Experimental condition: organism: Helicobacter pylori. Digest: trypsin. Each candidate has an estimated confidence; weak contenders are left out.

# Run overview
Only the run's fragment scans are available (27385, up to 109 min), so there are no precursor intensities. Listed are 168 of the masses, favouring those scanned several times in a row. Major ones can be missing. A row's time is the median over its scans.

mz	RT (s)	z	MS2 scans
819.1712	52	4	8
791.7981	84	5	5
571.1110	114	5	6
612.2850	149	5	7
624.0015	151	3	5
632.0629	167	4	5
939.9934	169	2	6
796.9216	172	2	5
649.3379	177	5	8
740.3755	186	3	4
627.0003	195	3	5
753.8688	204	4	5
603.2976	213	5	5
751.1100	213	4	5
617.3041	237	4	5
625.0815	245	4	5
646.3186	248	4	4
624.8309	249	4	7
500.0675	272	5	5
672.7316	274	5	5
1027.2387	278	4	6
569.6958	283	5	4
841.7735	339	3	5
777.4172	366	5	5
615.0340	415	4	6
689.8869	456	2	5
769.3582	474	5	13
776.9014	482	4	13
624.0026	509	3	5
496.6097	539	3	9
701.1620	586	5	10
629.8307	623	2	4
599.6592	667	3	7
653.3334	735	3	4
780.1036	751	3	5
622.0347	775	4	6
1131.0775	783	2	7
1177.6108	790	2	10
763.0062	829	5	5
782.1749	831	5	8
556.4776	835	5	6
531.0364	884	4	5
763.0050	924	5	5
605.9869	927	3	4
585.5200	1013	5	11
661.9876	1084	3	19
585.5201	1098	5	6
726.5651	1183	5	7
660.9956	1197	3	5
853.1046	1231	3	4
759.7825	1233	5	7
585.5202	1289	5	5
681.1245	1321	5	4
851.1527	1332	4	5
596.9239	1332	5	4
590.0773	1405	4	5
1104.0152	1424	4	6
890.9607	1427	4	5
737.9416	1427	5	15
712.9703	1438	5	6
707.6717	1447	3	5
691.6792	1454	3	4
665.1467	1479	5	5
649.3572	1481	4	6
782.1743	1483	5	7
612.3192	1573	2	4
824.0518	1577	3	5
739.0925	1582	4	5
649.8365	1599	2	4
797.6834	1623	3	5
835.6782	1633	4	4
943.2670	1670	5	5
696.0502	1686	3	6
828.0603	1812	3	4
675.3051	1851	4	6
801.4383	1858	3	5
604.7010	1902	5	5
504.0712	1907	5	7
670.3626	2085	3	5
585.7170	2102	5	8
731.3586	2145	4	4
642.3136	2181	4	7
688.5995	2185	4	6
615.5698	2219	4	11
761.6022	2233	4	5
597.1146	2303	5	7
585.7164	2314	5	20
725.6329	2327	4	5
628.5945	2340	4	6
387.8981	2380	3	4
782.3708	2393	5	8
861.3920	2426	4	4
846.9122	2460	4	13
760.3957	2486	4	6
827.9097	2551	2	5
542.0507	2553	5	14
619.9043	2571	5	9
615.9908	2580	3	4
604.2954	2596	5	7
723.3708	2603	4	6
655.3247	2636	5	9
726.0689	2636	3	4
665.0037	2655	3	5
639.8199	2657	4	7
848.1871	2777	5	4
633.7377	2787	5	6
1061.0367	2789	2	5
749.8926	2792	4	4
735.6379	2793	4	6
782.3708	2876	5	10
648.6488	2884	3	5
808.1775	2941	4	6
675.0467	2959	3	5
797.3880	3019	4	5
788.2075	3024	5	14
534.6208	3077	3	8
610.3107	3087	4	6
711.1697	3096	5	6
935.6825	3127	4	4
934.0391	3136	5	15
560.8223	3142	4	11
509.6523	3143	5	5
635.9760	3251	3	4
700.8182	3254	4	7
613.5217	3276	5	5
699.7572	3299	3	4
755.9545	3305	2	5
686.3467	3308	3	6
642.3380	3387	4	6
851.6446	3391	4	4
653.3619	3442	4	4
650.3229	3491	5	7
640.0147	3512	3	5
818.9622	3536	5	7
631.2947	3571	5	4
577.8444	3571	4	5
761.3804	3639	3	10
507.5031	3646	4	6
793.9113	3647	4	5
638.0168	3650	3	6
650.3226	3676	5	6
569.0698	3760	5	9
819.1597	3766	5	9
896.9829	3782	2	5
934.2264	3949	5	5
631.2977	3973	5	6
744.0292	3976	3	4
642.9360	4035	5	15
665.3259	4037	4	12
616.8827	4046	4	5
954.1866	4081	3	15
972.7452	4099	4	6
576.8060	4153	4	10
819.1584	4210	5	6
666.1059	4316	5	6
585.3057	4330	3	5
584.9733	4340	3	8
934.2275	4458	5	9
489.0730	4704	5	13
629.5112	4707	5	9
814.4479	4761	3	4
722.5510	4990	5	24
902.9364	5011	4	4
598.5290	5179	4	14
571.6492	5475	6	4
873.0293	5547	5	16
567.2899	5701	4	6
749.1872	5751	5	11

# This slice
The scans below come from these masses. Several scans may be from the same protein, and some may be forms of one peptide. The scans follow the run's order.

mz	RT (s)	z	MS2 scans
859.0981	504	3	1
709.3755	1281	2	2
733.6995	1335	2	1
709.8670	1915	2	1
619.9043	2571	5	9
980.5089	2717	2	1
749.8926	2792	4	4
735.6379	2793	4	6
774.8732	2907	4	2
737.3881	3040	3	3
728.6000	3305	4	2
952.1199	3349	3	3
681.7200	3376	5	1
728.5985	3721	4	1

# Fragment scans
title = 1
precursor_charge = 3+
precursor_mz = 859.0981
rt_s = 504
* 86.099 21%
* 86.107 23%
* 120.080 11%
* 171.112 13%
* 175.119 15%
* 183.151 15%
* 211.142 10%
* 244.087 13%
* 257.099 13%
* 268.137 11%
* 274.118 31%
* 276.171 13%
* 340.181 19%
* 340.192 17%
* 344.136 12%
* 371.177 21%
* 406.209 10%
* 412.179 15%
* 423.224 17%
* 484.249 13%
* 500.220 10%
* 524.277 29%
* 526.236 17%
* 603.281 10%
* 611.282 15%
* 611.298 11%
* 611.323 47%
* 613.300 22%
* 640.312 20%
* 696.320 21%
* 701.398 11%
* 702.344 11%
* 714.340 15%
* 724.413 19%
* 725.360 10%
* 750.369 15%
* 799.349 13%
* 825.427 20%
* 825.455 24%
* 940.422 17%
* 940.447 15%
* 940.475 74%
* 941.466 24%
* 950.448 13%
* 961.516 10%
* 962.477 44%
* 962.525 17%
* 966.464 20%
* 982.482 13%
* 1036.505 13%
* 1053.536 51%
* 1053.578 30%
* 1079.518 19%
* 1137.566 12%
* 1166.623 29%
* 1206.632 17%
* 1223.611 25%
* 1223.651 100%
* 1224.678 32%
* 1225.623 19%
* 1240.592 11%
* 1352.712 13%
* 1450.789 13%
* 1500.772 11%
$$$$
Matched peaks: y1 +R (175.12), y2 +T (276.17), y4 +TF (524.28), y5 +S (611.32), y7 +TL (825.46), y8 +N[Deamidated] (940.48), y9 +I (1053.58), y10 +L (1166.62), y11 +G (1223.65), y13 +NI (1450.79), b2 +IC[Carbamidomethyl] (274.12), b3 +P (371.18), b5 +IE (613.30), b6 +T (714.34), b8 +PE (940.45), y3-NH3 (406.21), y11-NH3 (1206.63), internal-IG (171.11), internal-PI-CO (183.15), internal-PI (211.14), internal-C[Carbamidomethyl]PIE (500.22), imm L/I (86.10), imm F (120.08)
Leading candidate: IC[Carbamidomethyl]PIETPEGQNIGLIN[Deamidated]TLSTFTR
Posterior probability: 50%
Next best: IC[Carbamidomethyl]PIETPEGQNIGLLN[Deamidated]TLSTFTR, probability 50%
The I/L forms fit the peaks equally well.

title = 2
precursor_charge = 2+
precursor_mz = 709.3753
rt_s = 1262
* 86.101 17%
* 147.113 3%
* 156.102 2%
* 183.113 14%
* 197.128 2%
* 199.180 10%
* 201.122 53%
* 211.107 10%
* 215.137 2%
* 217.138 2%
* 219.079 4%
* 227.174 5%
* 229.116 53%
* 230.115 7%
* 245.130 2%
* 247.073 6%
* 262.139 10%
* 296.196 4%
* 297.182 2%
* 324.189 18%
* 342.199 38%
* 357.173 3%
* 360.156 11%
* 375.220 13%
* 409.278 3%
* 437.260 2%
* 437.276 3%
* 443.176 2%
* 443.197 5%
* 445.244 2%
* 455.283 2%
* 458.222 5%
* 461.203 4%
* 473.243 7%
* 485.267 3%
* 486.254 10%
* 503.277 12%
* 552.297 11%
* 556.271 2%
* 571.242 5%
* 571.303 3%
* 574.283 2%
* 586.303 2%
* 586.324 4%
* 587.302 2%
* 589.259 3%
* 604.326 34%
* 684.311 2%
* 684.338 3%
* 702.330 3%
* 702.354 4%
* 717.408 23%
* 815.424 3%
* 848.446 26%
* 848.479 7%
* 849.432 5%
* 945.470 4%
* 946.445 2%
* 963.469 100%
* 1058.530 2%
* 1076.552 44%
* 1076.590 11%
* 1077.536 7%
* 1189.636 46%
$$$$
Matched peaks: y1 +K (147.11), y2 +D (262.14), y3 +L (375.22), y4 +Q (503.28), y5 +T (604.33), y6 +L (717.41), y7 +M (848.45), y8 +D (963.47), y9 +L (1076.55), y10 +L (1189.64), b2 +EV (229.12), b3 +L (342.20), b4 +L (455.28), y4-H2O (485.27), y4-NH3 (486.25), y5-NH3 (587.30), y8-H2O (945.47), y8-NH3 (946.45), y8-H2O^2 (473.24), b2-H2O (211.11), b3-H2O (324.19), b4-H2O (437.28), b5-H2O (552.30), a2 (201.12), internal-LT-H2O (197.13), internal-LL-CO (199.18), internal-LT (215.14), internal-DM-CO (219.08), internal-LL (227.17), internal-ML (245.13), internal-DM (247.07), internal-QLD (357.17), internal-LDM (360.16), internal-TQLD (458.22), internal-DMLT (461.20)
Leading candidate: EVLLDMLTQLDK
Posterior probability: 50%
Next best: EVILDMLTQLDK, probability 50%
The I/L forms fit the peaks equally well.

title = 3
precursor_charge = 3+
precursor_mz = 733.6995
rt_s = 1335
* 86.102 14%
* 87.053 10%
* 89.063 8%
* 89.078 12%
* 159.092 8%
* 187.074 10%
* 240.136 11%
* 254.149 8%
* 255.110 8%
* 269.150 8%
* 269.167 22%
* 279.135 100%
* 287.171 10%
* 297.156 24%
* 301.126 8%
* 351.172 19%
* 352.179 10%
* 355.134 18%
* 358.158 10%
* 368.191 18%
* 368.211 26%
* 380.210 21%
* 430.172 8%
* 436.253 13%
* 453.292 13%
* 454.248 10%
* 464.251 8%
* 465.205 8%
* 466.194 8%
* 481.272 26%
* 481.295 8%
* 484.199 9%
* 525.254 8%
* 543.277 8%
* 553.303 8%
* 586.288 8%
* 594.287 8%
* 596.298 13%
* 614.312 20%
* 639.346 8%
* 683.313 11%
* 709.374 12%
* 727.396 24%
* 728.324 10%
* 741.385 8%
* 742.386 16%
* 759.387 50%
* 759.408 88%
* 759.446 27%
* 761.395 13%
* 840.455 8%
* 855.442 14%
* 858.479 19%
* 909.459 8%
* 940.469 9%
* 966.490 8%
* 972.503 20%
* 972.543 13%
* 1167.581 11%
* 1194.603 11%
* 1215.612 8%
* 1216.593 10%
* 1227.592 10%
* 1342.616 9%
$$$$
Matched peaks: y2 +PY (279.14), y6 (759.41), y6^2 (380.21), y7 +V (858.48), y10 +GWN (1215.61), b7 (614.31), b8 +I (727.40), b9 +Q (855.44), b12 +EGW (1227.59), y6-NH3 (742.39), b4-H2O (297.16), b5-H2O (368.19), b7-H2O (596.30), b8-H2O (709.37), b10-H2O (966.49), internal-WN (301.13), imm W (159.09)
Leading candidate: GGSIADIIQEGWNVPNRIPY
Posterior probability: 90%
Next best: none in contention

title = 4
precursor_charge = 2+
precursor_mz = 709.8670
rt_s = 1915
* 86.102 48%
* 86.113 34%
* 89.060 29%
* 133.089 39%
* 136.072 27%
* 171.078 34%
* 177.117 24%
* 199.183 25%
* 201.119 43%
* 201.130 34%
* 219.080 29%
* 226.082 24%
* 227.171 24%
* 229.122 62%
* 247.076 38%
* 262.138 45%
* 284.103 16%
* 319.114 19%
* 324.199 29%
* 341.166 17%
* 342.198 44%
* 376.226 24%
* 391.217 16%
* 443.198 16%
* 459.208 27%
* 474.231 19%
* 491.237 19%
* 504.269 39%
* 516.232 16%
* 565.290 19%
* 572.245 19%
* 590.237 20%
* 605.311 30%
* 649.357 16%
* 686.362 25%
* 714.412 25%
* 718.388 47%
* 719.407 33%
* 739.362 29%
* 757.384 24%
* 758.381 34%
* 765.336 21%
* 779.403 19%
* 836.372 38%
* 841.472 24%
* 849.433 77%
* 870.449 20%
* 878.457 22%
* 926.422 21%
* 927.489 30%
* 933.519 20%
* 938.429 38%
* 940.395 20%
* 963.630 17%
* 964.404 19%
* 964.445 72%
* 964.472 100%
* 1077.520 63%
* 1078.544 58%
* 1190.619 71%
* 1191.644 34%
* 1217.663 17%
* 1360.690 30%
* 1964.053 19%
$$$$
Matched peaks: y2 +DK (262.14), y4 +Q[Deamidated]L (504.27), y5 +T (605.31), y6 +L (718.39), y7 +M (849.43), y8 +D (964.47), y10 +LL (1190.62), b2 +EV (229.12), b3 +L (342.20), y8-NH3^2 (474.23), a2 (201.12), internal-TQ[Deamidated]LD (459.21)
Leading candidate: EVLLDMLTQ[Deamidated]LDK
Posterior probability: 50%
Next best: EVILDMLTQ[Deamidated]LDK, probability 50%
The I/L forms fit the peaks equally well.

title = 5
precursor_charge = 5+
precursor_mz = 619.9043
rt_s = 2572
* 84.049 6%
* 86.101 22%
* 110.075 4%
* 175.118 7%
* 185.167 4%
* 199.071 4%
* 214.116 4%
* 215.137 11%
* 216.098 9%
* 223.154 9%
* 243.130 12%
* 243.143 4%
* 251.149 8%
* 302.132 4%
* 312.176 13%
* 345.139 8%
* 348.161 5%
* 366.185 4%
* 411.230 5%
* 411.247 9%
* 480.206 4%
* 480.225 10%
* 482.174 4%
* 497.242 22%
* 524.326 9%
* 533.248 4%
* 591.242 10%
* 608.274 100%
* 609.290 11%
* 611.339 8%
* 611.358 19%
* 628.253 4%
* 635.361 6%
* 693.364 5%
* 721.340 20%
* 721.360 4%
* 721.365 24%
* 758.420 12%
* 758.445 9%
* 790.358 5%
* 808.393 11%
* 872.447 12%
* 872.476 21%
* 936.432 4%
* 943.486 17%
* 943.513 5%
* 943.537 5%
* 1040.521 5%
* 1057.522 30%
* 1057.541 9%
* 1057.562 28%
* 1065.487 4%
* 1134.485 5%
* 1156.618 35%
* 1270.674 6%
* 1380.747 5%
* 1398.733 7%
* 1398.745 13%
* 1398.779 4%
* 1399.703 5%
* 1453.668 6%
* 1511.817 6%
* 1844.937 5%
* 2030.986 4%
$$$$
Matched peaks: y1 +R (175.12), y2 +H (312.18), y3 +V (411.25), y4 +L (524.33), y5 +S (611.36), y6 +F (758.42), y7 +N (872.48), y8 +A (943.51), y9 +N (1057.56), y10 +V (1156.62), y11^2 +I (635.36), y12 +E (1398.75), y13 +I (1511.82), y16 +DSM (1844.94), b2 +HI (251.15), b4 +DN (480.23), b5 +Q (608.27), b6 +I (721.37), b7 +S (808.39), b9 +QE (1065.49), b9^2 (533.25), b13 (1453.67), y9-NH3 (1040.52), y12-H2O (1380.75), b3-H2O (348.16), b5-NH3 (591.24), a2 (223.15), a6 (693.36), internal-VN (214.12), internal-SQ (216.10), internal-SVD (302.13), internal-SQE (345.14)
Leading candidate: HIDNQISQESVDSMIEIVNANFSLVHR
Posterior probability: 99%
Next best: none in contention

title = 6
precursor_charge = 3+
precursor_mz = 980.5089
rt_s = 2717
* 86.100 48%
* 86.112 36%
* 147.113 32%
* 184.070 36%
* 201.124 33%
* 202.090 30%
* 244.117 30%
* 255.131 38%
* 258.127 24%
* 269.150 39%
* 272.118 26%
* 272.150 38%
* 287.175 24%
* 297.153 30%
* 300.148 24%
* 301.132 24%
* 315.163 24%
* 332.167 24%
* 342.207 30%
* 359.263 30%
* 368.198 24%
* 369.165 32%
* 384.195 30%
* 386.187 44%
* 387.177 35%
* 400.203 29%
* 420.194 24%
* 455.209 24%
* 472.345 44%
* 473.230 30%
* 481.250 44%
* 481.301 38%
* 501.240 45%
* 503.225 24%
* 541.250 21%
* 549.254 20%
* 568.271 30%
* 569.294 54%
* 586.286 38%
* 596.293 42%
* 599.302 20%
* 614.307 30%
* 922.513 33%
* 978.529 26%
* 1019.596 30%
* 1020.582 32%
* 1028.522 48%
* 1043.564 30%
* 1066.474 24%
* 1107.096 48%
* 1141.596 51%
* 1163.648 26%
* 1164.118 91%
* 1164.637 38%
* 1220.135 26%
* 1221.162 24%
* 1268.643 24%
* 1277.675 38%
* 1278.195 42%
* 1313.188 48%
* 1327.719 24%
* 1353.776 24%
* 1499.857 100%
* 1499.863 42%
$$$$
Matched peaks: y1 +K (147.11), y3 +LV (359.26), y4 +L (472.35), y8 (922.51), y9 +P (1019.60), y13 (1499.86), y17^2 (978.53), y19^2 +QE (1107.10), y20^2 +I (1163.65), y22^2 +DI (1277.68), y23^2 +A (1313.19), b4 (315.16), b6 +AD (501.24), b7 +I (614.31), b3-H2O (184.07), b4-H2O (297.15), b5-H2O (368.20), b7-H2O (596.29), a6 (473.23)
Leading candidate: GGSIADIIQEGWNVPNRIPYASELLVK
Posterior probability: 90%
Next best: none in contention

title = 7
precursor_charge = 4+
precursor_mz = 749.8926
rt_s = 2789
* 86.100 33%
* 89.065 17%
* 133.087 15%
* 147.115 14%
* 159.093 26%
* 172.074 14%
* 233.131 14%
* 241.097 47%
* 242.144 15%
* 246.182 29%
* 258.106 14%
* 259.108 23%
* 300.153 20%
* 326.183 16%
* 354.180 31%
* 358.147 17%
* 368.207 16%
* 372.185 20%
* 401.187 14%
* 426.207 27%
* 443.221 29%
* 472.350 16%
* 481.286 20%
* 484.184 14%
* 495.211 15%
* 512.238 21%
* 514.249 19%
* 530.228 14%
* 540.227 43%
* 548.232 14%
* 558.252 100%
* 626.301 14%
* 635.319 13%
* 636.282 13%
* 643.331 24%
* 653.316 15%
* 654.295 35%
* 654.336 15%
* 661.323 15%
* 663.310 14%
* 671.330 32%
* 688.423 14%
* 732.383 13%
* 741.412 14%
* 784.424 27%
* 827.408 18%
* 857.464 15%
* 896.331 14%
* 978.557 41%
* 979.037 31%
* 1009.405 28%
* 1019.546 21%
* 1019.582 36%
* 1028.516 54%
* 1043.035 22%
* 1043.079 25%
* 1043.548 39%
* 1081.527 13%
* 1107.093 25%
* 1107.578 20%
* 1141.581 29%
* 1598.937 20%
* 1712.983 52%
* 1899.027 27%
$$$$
Compared with scan 6, the neutral mass is about 57.04 Da heavier. The peaks in common include scan 6's y1, y4, y9 and y19^2. Moved by the same mass: that scan's b7 to 671.33.
Matched peaks: y1 +K (147.12), y2 +V (246.18), y4 +LL (472.35), y6 +SE (688.42), y9 +PYA (1019.58), y14 (1598.94), y15 +N (1712.98), y16 +W (1899.03), y17^2 +G (978.56), y18^2 +E (1043.08), y19^2 +Q (1107.09), b2 +[Carbamidomethyl]-GG (172.07), b3 +S (259.11), b4 +I (372.19), b5 +A (443.22), b6 +D (558.25), b7 +I (671.33), b8 +I (784.42), b3-H2O (241.10), b4-H2O (354.18), b7-H2O (653.32), b11-NH3 (1081.53), internal-PNR (368.21), internal-PNRI (481.29), internal-PYASEL (661.32), internal-PNRIPY (741.41), imm W (159.09)
Leading candidate: [Carbamidomethyl]-GGSIADIIQEGWNVPNRIPYASELLVK
Posterior probability: 75%
Next best: none in contention

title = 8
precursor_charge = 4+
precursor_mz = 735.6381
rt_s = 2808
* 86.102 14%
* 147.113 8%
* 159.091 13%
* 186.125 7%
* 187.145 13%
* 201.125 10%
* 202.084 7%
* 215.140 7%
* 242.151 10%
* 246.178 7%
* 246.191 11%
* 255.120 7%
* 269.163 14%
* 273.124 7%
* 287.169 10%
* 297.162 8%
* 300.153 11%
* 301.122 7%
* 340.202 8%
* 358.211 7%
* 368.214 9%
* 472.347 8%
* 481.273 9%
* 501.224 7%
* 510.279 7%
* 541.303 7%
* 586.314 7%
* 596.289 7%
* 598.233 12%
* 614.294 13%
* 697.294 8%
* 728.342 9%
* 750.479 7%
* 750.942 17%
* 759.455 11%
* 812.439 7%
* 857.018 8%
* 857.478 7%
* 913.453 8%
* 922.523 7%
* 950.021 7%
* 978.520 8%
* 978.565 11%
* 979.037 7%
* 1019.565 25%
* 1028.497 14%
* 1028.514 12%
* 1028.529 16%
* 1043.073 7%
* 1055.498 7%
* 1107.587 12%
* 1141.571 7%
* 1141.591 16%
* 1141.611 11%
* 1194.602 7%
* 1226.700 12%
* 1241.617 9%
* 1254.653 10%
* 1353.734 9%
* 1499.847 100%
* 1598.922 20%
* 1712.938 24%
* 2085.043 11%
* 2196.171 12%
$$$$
Same neutral mass as scan 6, at another charge, but 2 min later. Shared peaks include scan 6's y1, y4, y8, y13 and y17^2.
Matched peaks: y1 +K (147.11), y2 +V (246.18), y4 +LL (472.35), y7 +ASE (759.46), y8 +Y (922.52), y9 +P (1019.57), y9^2 (510.28), y13 (1499.85), y14 +V (1598.92), y15 +N (1712.94), y16^2 +W (950.02), y17^2 +G (978.52), y18^2 +E (1043.07), b3 +GGS (202.08), b6 +IAD (501.22), y19-NH3 (2196.17), b7-H2O (596.29), internal-IAD (300.15), imm W (159.09)
Leading candidate: GGSIADIIQEGWNVPNRIPYASELLVK
Posterior probability: 99%
Next best: none in contention

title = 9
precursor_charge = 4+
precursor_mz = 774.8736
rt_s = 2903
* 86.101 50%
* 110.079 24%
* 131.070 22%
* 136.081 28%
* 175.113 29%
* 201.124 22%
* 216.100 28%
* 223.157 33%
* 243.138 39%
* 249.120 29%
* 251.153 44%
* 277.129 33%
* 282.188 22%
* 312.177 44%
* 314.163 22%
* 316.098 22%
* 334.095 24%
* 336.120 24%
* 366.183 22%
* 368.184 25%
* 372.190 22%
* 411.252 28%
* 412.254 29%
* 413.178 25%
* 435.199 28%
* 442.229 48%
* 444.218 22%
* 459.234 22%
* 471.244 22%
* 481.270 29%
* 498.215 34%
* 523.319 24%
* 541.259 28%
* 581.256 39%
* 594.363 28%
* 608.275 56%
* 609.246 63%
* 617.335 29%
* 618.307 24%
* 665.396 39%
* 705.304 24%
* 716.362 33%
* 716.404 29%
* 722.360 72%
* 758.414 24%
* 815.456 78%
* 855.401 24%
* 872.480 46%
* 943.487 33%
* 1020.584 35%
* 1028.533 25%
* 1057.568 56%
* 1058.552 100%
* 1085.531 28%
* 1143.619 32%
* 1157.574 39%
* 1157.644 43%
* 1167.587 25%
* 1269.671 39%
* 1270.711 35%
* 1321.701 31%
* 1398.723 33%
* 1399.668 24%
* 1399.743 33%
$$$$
Relative to scan 5, this peptide measures about 0.98 Da heavier. Recurring here: that scan's b2, b5, y2, y3 and y7. Shifted by that mass: that scan's y9 to 1058.55, y12 to 1399.74.
Matched peaks: y2 +HR (312.18), y3 +V (411.25), y7 (872.48), y9 +N[Deamidated]A (1058.55), y11 +IV (1270.71), y12 +E (1399.74), b2 +HI (251.15), b3 +D (366.18), b5 +NQ (608.28), a2 (223.16)
Leading candidate: HIDNQISQESVDSMIEIVN[Deamidated]ANFSLVHR
Posterior probability: 70%
Next best: none in contention

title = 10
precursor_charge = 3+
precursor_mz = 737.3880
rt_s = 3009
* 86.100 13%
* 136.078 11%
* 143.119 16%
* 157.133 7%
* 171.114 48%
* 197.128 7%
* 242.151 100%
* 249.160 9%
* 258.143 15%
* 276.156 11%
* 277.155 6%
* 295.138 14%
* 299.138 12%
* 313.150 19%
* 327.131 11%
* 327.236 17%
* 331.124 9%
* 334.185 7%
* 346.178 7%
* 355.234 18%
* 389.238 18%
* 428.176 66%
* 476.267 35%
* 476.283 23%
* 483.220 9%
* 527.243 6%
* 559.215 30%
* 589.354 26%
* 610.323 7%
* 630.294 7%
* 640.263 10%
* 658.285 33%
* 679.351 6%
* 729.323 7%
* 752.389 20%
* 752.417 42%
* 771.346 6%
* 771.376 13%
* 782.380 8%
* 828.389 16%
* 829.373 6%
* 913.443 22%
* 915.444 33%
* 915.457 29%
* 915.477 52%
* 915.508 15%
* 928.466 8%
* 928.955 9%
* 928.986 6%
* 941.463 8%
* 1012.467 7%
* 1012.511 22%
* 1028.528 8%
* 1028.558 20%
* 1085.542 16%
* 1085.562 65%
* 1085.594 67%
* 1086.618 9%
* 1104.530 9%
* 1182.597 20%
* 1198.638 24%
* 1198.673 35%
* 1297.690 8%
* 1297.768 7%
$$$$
Matched peaks: y2 +EK (276.16), y3 +L (389.24), y4 +S (476.27), y5 +L (589.35), y6 +Y (752.42), y7 +Y (915.48), y8 +L (1028.56), y9 +G (1085.59), y10 +L (1198.67), y16^2 (928.47), b2 +AV (171.11), b3 +A (242.15), b4 +I (355.23), b9 (913.44), b10 +V (1012.51), b12 +LG (1182.60), y2-H2O (258.14), a2 (143.12), a4 (327.24), internal-LY-CO (249.16), internal-LY (277.16), internal-PSQ-H2O (295.14), internal-YY-CO (299.14), internal-PSQ (313.15), internal-YY (327.13), internal-SQD (331.12), internal-PSQD (428.18), internal-PSQDM (559.22), internal-PSQDMV (658.29), imm Y (136.08)
Leading candidate: AVAIPSQDMVLGLYYLSLEK
Posterior probability: 99%
Next best: none in contention

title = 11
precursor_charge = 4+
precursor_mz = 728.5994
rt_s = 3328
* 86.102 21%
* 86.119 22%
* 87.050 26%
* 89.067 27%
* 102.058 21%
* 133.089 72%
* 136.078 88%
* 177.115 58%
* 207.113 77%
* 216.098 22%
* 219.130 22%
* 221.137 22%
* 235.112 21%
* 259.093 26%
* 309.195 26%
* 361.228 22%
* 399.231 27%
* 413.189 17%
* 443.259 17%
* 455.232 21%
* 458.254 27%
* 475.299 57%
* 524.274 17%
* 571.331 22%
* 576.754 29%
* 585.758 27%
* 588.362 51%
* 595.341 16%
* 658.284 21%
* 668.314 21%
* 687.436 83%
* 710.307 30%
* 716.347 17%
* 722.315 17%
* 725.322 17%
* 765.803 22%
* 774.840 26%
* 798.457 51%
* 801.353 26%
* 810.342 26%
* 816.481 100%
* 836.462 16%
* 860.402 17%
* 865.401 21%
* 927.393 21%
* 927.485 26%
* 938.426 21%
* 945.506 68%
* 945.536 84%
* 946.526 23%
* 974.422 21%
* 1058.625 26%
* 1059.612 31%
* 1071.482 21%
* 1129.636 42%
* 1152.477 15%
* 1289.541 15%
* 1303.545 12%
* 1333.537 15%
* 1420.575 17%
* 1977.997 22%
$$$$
Matched peaks: y5 (588.36), y6 +V (687.44), y7 +E (816.48), y8 +E (945.54), y9 +L (1058.63), y10 +A (1129.64), b2 +YA (235.11), b9 (1071.48), b11 +TM (1303.55), b16^2 (927.39), y4-NH3 (458.25), y7-H2O (798.46), a2 (207.11), imm Y (136.08)
Leading candidate: YAPLSDEH[Carbamidomethyl]TTMTYSQALEEVLNTLK
Posterior probability: 20%
Next best: [Carbamidomethyl]-YAPLSDEHTTMTYSQALEEVLNTLK, probability 5%
The peaks do not settle the modification site.

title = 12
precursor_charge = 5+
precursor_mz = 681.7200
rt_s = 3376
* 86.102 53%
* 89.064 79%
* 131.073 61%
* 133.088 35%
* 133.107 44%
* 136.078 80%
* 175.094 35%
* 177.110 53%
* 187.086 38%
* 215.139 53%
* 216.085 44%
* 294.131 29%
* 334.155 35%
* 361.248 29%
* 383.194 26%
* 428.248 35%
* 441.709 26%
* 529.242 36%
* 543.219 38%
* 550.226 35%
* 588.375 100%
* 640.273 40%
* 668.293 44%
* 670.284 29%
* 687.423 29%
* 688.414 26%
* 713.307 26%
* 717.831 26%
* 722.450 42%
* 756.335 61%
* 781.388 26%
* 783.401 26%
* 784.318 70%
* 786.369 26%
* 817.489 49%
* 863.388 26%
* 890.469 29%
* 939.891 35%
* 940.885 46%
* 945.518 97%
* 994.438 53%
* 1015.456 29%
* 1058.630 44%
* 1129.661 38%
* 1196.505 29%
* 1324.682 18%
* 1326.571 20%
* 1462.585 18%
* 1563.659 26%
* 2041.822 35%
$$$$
Matched peaks: y3 +TLK (361.25), y5 +LN (588.38), y8 +EEV (945.52), y9 +L (1058.63), y10 +A (1129.66), b4 (550.23), b6 +YA (784.32), b10 (1196.51), b13 +EHT (1563.66), b22^3 (863.39), b16-H2O^2 (939.89), b17-H2O (2041.82), a6 (756.34), imm Y (136.08)
Leading candidate: DYDRYAPLSDEHTTMTYSQALEEVLNTLK picked at isotope +1
Posterior probability: 90%
Next best: none in contention

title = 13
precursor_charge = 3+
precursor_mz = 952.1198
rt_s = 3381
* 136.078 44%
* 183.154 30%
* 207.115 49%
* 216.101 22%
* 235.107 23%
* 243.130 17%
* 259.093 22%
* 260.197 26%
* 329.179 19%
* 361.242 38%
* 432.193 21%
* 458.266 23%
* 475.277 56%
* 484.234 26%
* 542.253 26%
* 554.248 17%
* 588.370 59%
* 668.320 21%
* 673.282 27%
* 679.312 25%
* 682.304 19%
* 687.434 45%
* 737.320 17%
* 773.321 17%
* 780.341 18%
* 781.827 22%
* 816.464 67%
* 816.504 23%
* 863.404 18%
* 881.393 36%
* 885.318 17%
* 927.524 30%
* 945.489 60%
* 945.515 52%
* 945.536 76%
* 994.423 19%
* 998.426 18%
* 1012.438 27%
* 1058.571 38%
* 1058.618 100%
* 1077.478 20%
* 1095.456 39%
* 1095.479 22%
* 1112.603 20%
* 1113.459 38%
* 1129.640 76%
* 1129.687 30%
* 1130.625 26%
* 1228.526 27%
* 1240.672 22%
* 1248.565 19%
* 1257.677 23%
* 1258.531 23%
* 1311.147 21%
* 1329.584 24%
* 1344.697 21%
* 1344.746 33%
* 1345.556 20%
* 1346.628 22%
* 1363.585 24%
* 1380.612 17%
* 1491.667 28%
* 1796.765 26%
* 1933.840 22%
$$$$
Matched peaks: y2 +LK (260.20), y3 +T (361.24), y5 +LN (588.37), y6 +V (687.43), y8 +EE (945.52), y9 +L (1058.62), y10 +A (1129.64), y12 +SQ (1344.75), b2 +YA (235.11), b16 (1796.77), y4-NH3 (458.27), y8-H2O (927.52), y10-NH3 (1112.60), y11-NH3 (1240.67), b11-H2O (1228.53), b12-H2O (1329.58), a2 (207.12), internal-LNT (329.18), imm Y (136.08)
Leading candidate: YAPLSDEHTTMTYSQALEEVLNTLK
Posterior probability: 90%
Next best: none in contention

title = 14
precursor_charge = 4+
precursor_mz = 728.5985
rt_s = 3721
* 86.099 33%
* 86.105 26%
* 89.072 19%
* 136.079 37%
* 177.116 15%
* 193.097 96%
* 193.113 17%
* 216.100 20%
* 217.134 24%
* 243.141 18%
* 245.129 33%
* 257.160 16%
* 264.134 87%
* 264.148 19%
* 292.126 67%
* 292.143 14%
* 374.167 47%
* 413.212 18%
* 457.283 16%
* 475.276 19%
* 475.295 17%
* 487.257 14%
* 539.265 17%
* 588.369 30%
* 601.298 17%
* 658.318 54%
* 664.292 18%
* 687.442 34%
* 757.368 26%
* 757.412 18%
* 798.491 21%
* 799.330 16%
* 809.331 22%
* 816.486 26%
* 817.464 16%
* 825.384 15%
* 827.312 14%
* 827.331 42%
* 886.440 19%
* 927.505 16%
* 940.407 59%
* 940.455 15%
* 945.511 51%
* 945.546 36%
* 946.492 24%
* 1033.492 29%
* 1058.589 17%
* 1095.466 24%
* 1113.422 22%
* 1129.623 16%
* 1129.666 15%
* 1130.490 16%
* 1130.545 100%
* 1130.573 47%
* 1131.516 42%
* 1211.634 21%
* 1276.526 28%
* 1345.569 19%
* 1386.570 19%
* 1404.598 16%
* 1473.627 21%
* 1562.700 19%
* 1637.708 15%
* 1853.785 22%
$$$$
Matched peaks: y4 (475.30), y5 +L (588.37), y6 +V (687.44), y7 +E (816.49), y8 +E (945.51), y9 +L (1058.59), y10 +A (1129.67), b2 +[Carbamidomethyl]-YA (292.13), b12 (1404.60), b16 (1853.79), y4-H2O (457.28), y8-H2O (927.51), b12-H2O (1386.57), a1 (193.10), a2 (264.13), imm L/I (86.10)
Leading candidate: [Carbamidomethyl]-YAPLSDEHTTMTYSQALEEVLNTLK
Posterior probability: 35%
Next best: none in contention

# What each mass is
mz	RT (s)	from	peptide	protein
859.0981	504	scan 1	IC[Carbamidomethyl]PIETPEGQNIGLIN[Deamidated]TLSTFTR (I or L uncertain)	rpoBC
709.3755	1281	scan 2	EVLLDMLTQLDK (I or L uncertain)	rpoBC
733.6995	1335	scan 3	GGSIADIIQEGWNVPNRIPY	rpoBC
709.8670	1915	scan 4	EVLLDMLTQ[Deamidated]LDK (I or L uncertain)	rpoBC
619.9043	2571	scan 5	HIDNQISQESVDSMIEIVNANFSLVHR	M3 family oligoendopeptidase (A0A7K1NZH6)
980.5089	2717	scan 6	GGSIADIIQEGWNVPNRIPYASELLVK	rpoBC
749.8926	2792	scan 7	[Carbamidomethyl]-GGSIADIIQEGWNVPNRIPYASELLVK (uncertain)	rpoBC, if the peptide is right
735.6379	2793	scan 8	GGSIADIIQEGWNVPNRIPYASELLVK	rpoBC
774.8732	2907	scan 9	HIDNQISQESVDSMIEIVN[Deamidated]ANFSLVHR (uncertain)	M3 family oligoendopeptidase (A0A7K1NZH6), if the peptide is right
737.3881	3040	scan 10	AVAIPSQDMVLGLYYLSLEK	rpoBC
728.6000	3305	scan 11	YAPLSDEH[Carbamidomethyl]TTMTYSQALEEVLNTLK (only a guess)	M3 family oligoendopeptidase (A0A7K1NZH6), if the peptide is right
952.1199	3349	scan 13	YAPLSDEHTTMTYSQALEEVLNTLK	M3 family oligoendopeptidase (A0A7K1NZH6)
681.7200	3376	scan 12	DYDRYAPLSDEHTTMTYSQALEEVLNTLK picked at isotope +1	M3 family oligoendopeptidase (A0A7K1NZH6)
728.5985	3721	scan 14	[Carbamidomethyl]-YAPLSDEHTTMTYSQALEEVLNTLK (only a guess)	M3 family oligoendopeptidase (A0A7K1NZH6), if the peptide is right

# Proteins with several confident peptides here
- Scans 1, 2, 3, 4, 6, 8 and 10: 5 peptides of Bifunctional DNA-directed RNA polymerase subunit beta-beta' (rpoBC, O25806). These scans cover residues 308-319, 572-594, 1887-1906 and 2422-2448 of its 2890 residues. Scan 7 may belong here too.
- Scans 5, 12 and 13: 3 peptides of M3 family oligoendopeptidase (F7218_01730, A0A7K1NZH6). These scans cover residues 239-265 and 280-308 of its 578 residues. Scans 9, 11 and 14 may belong here too.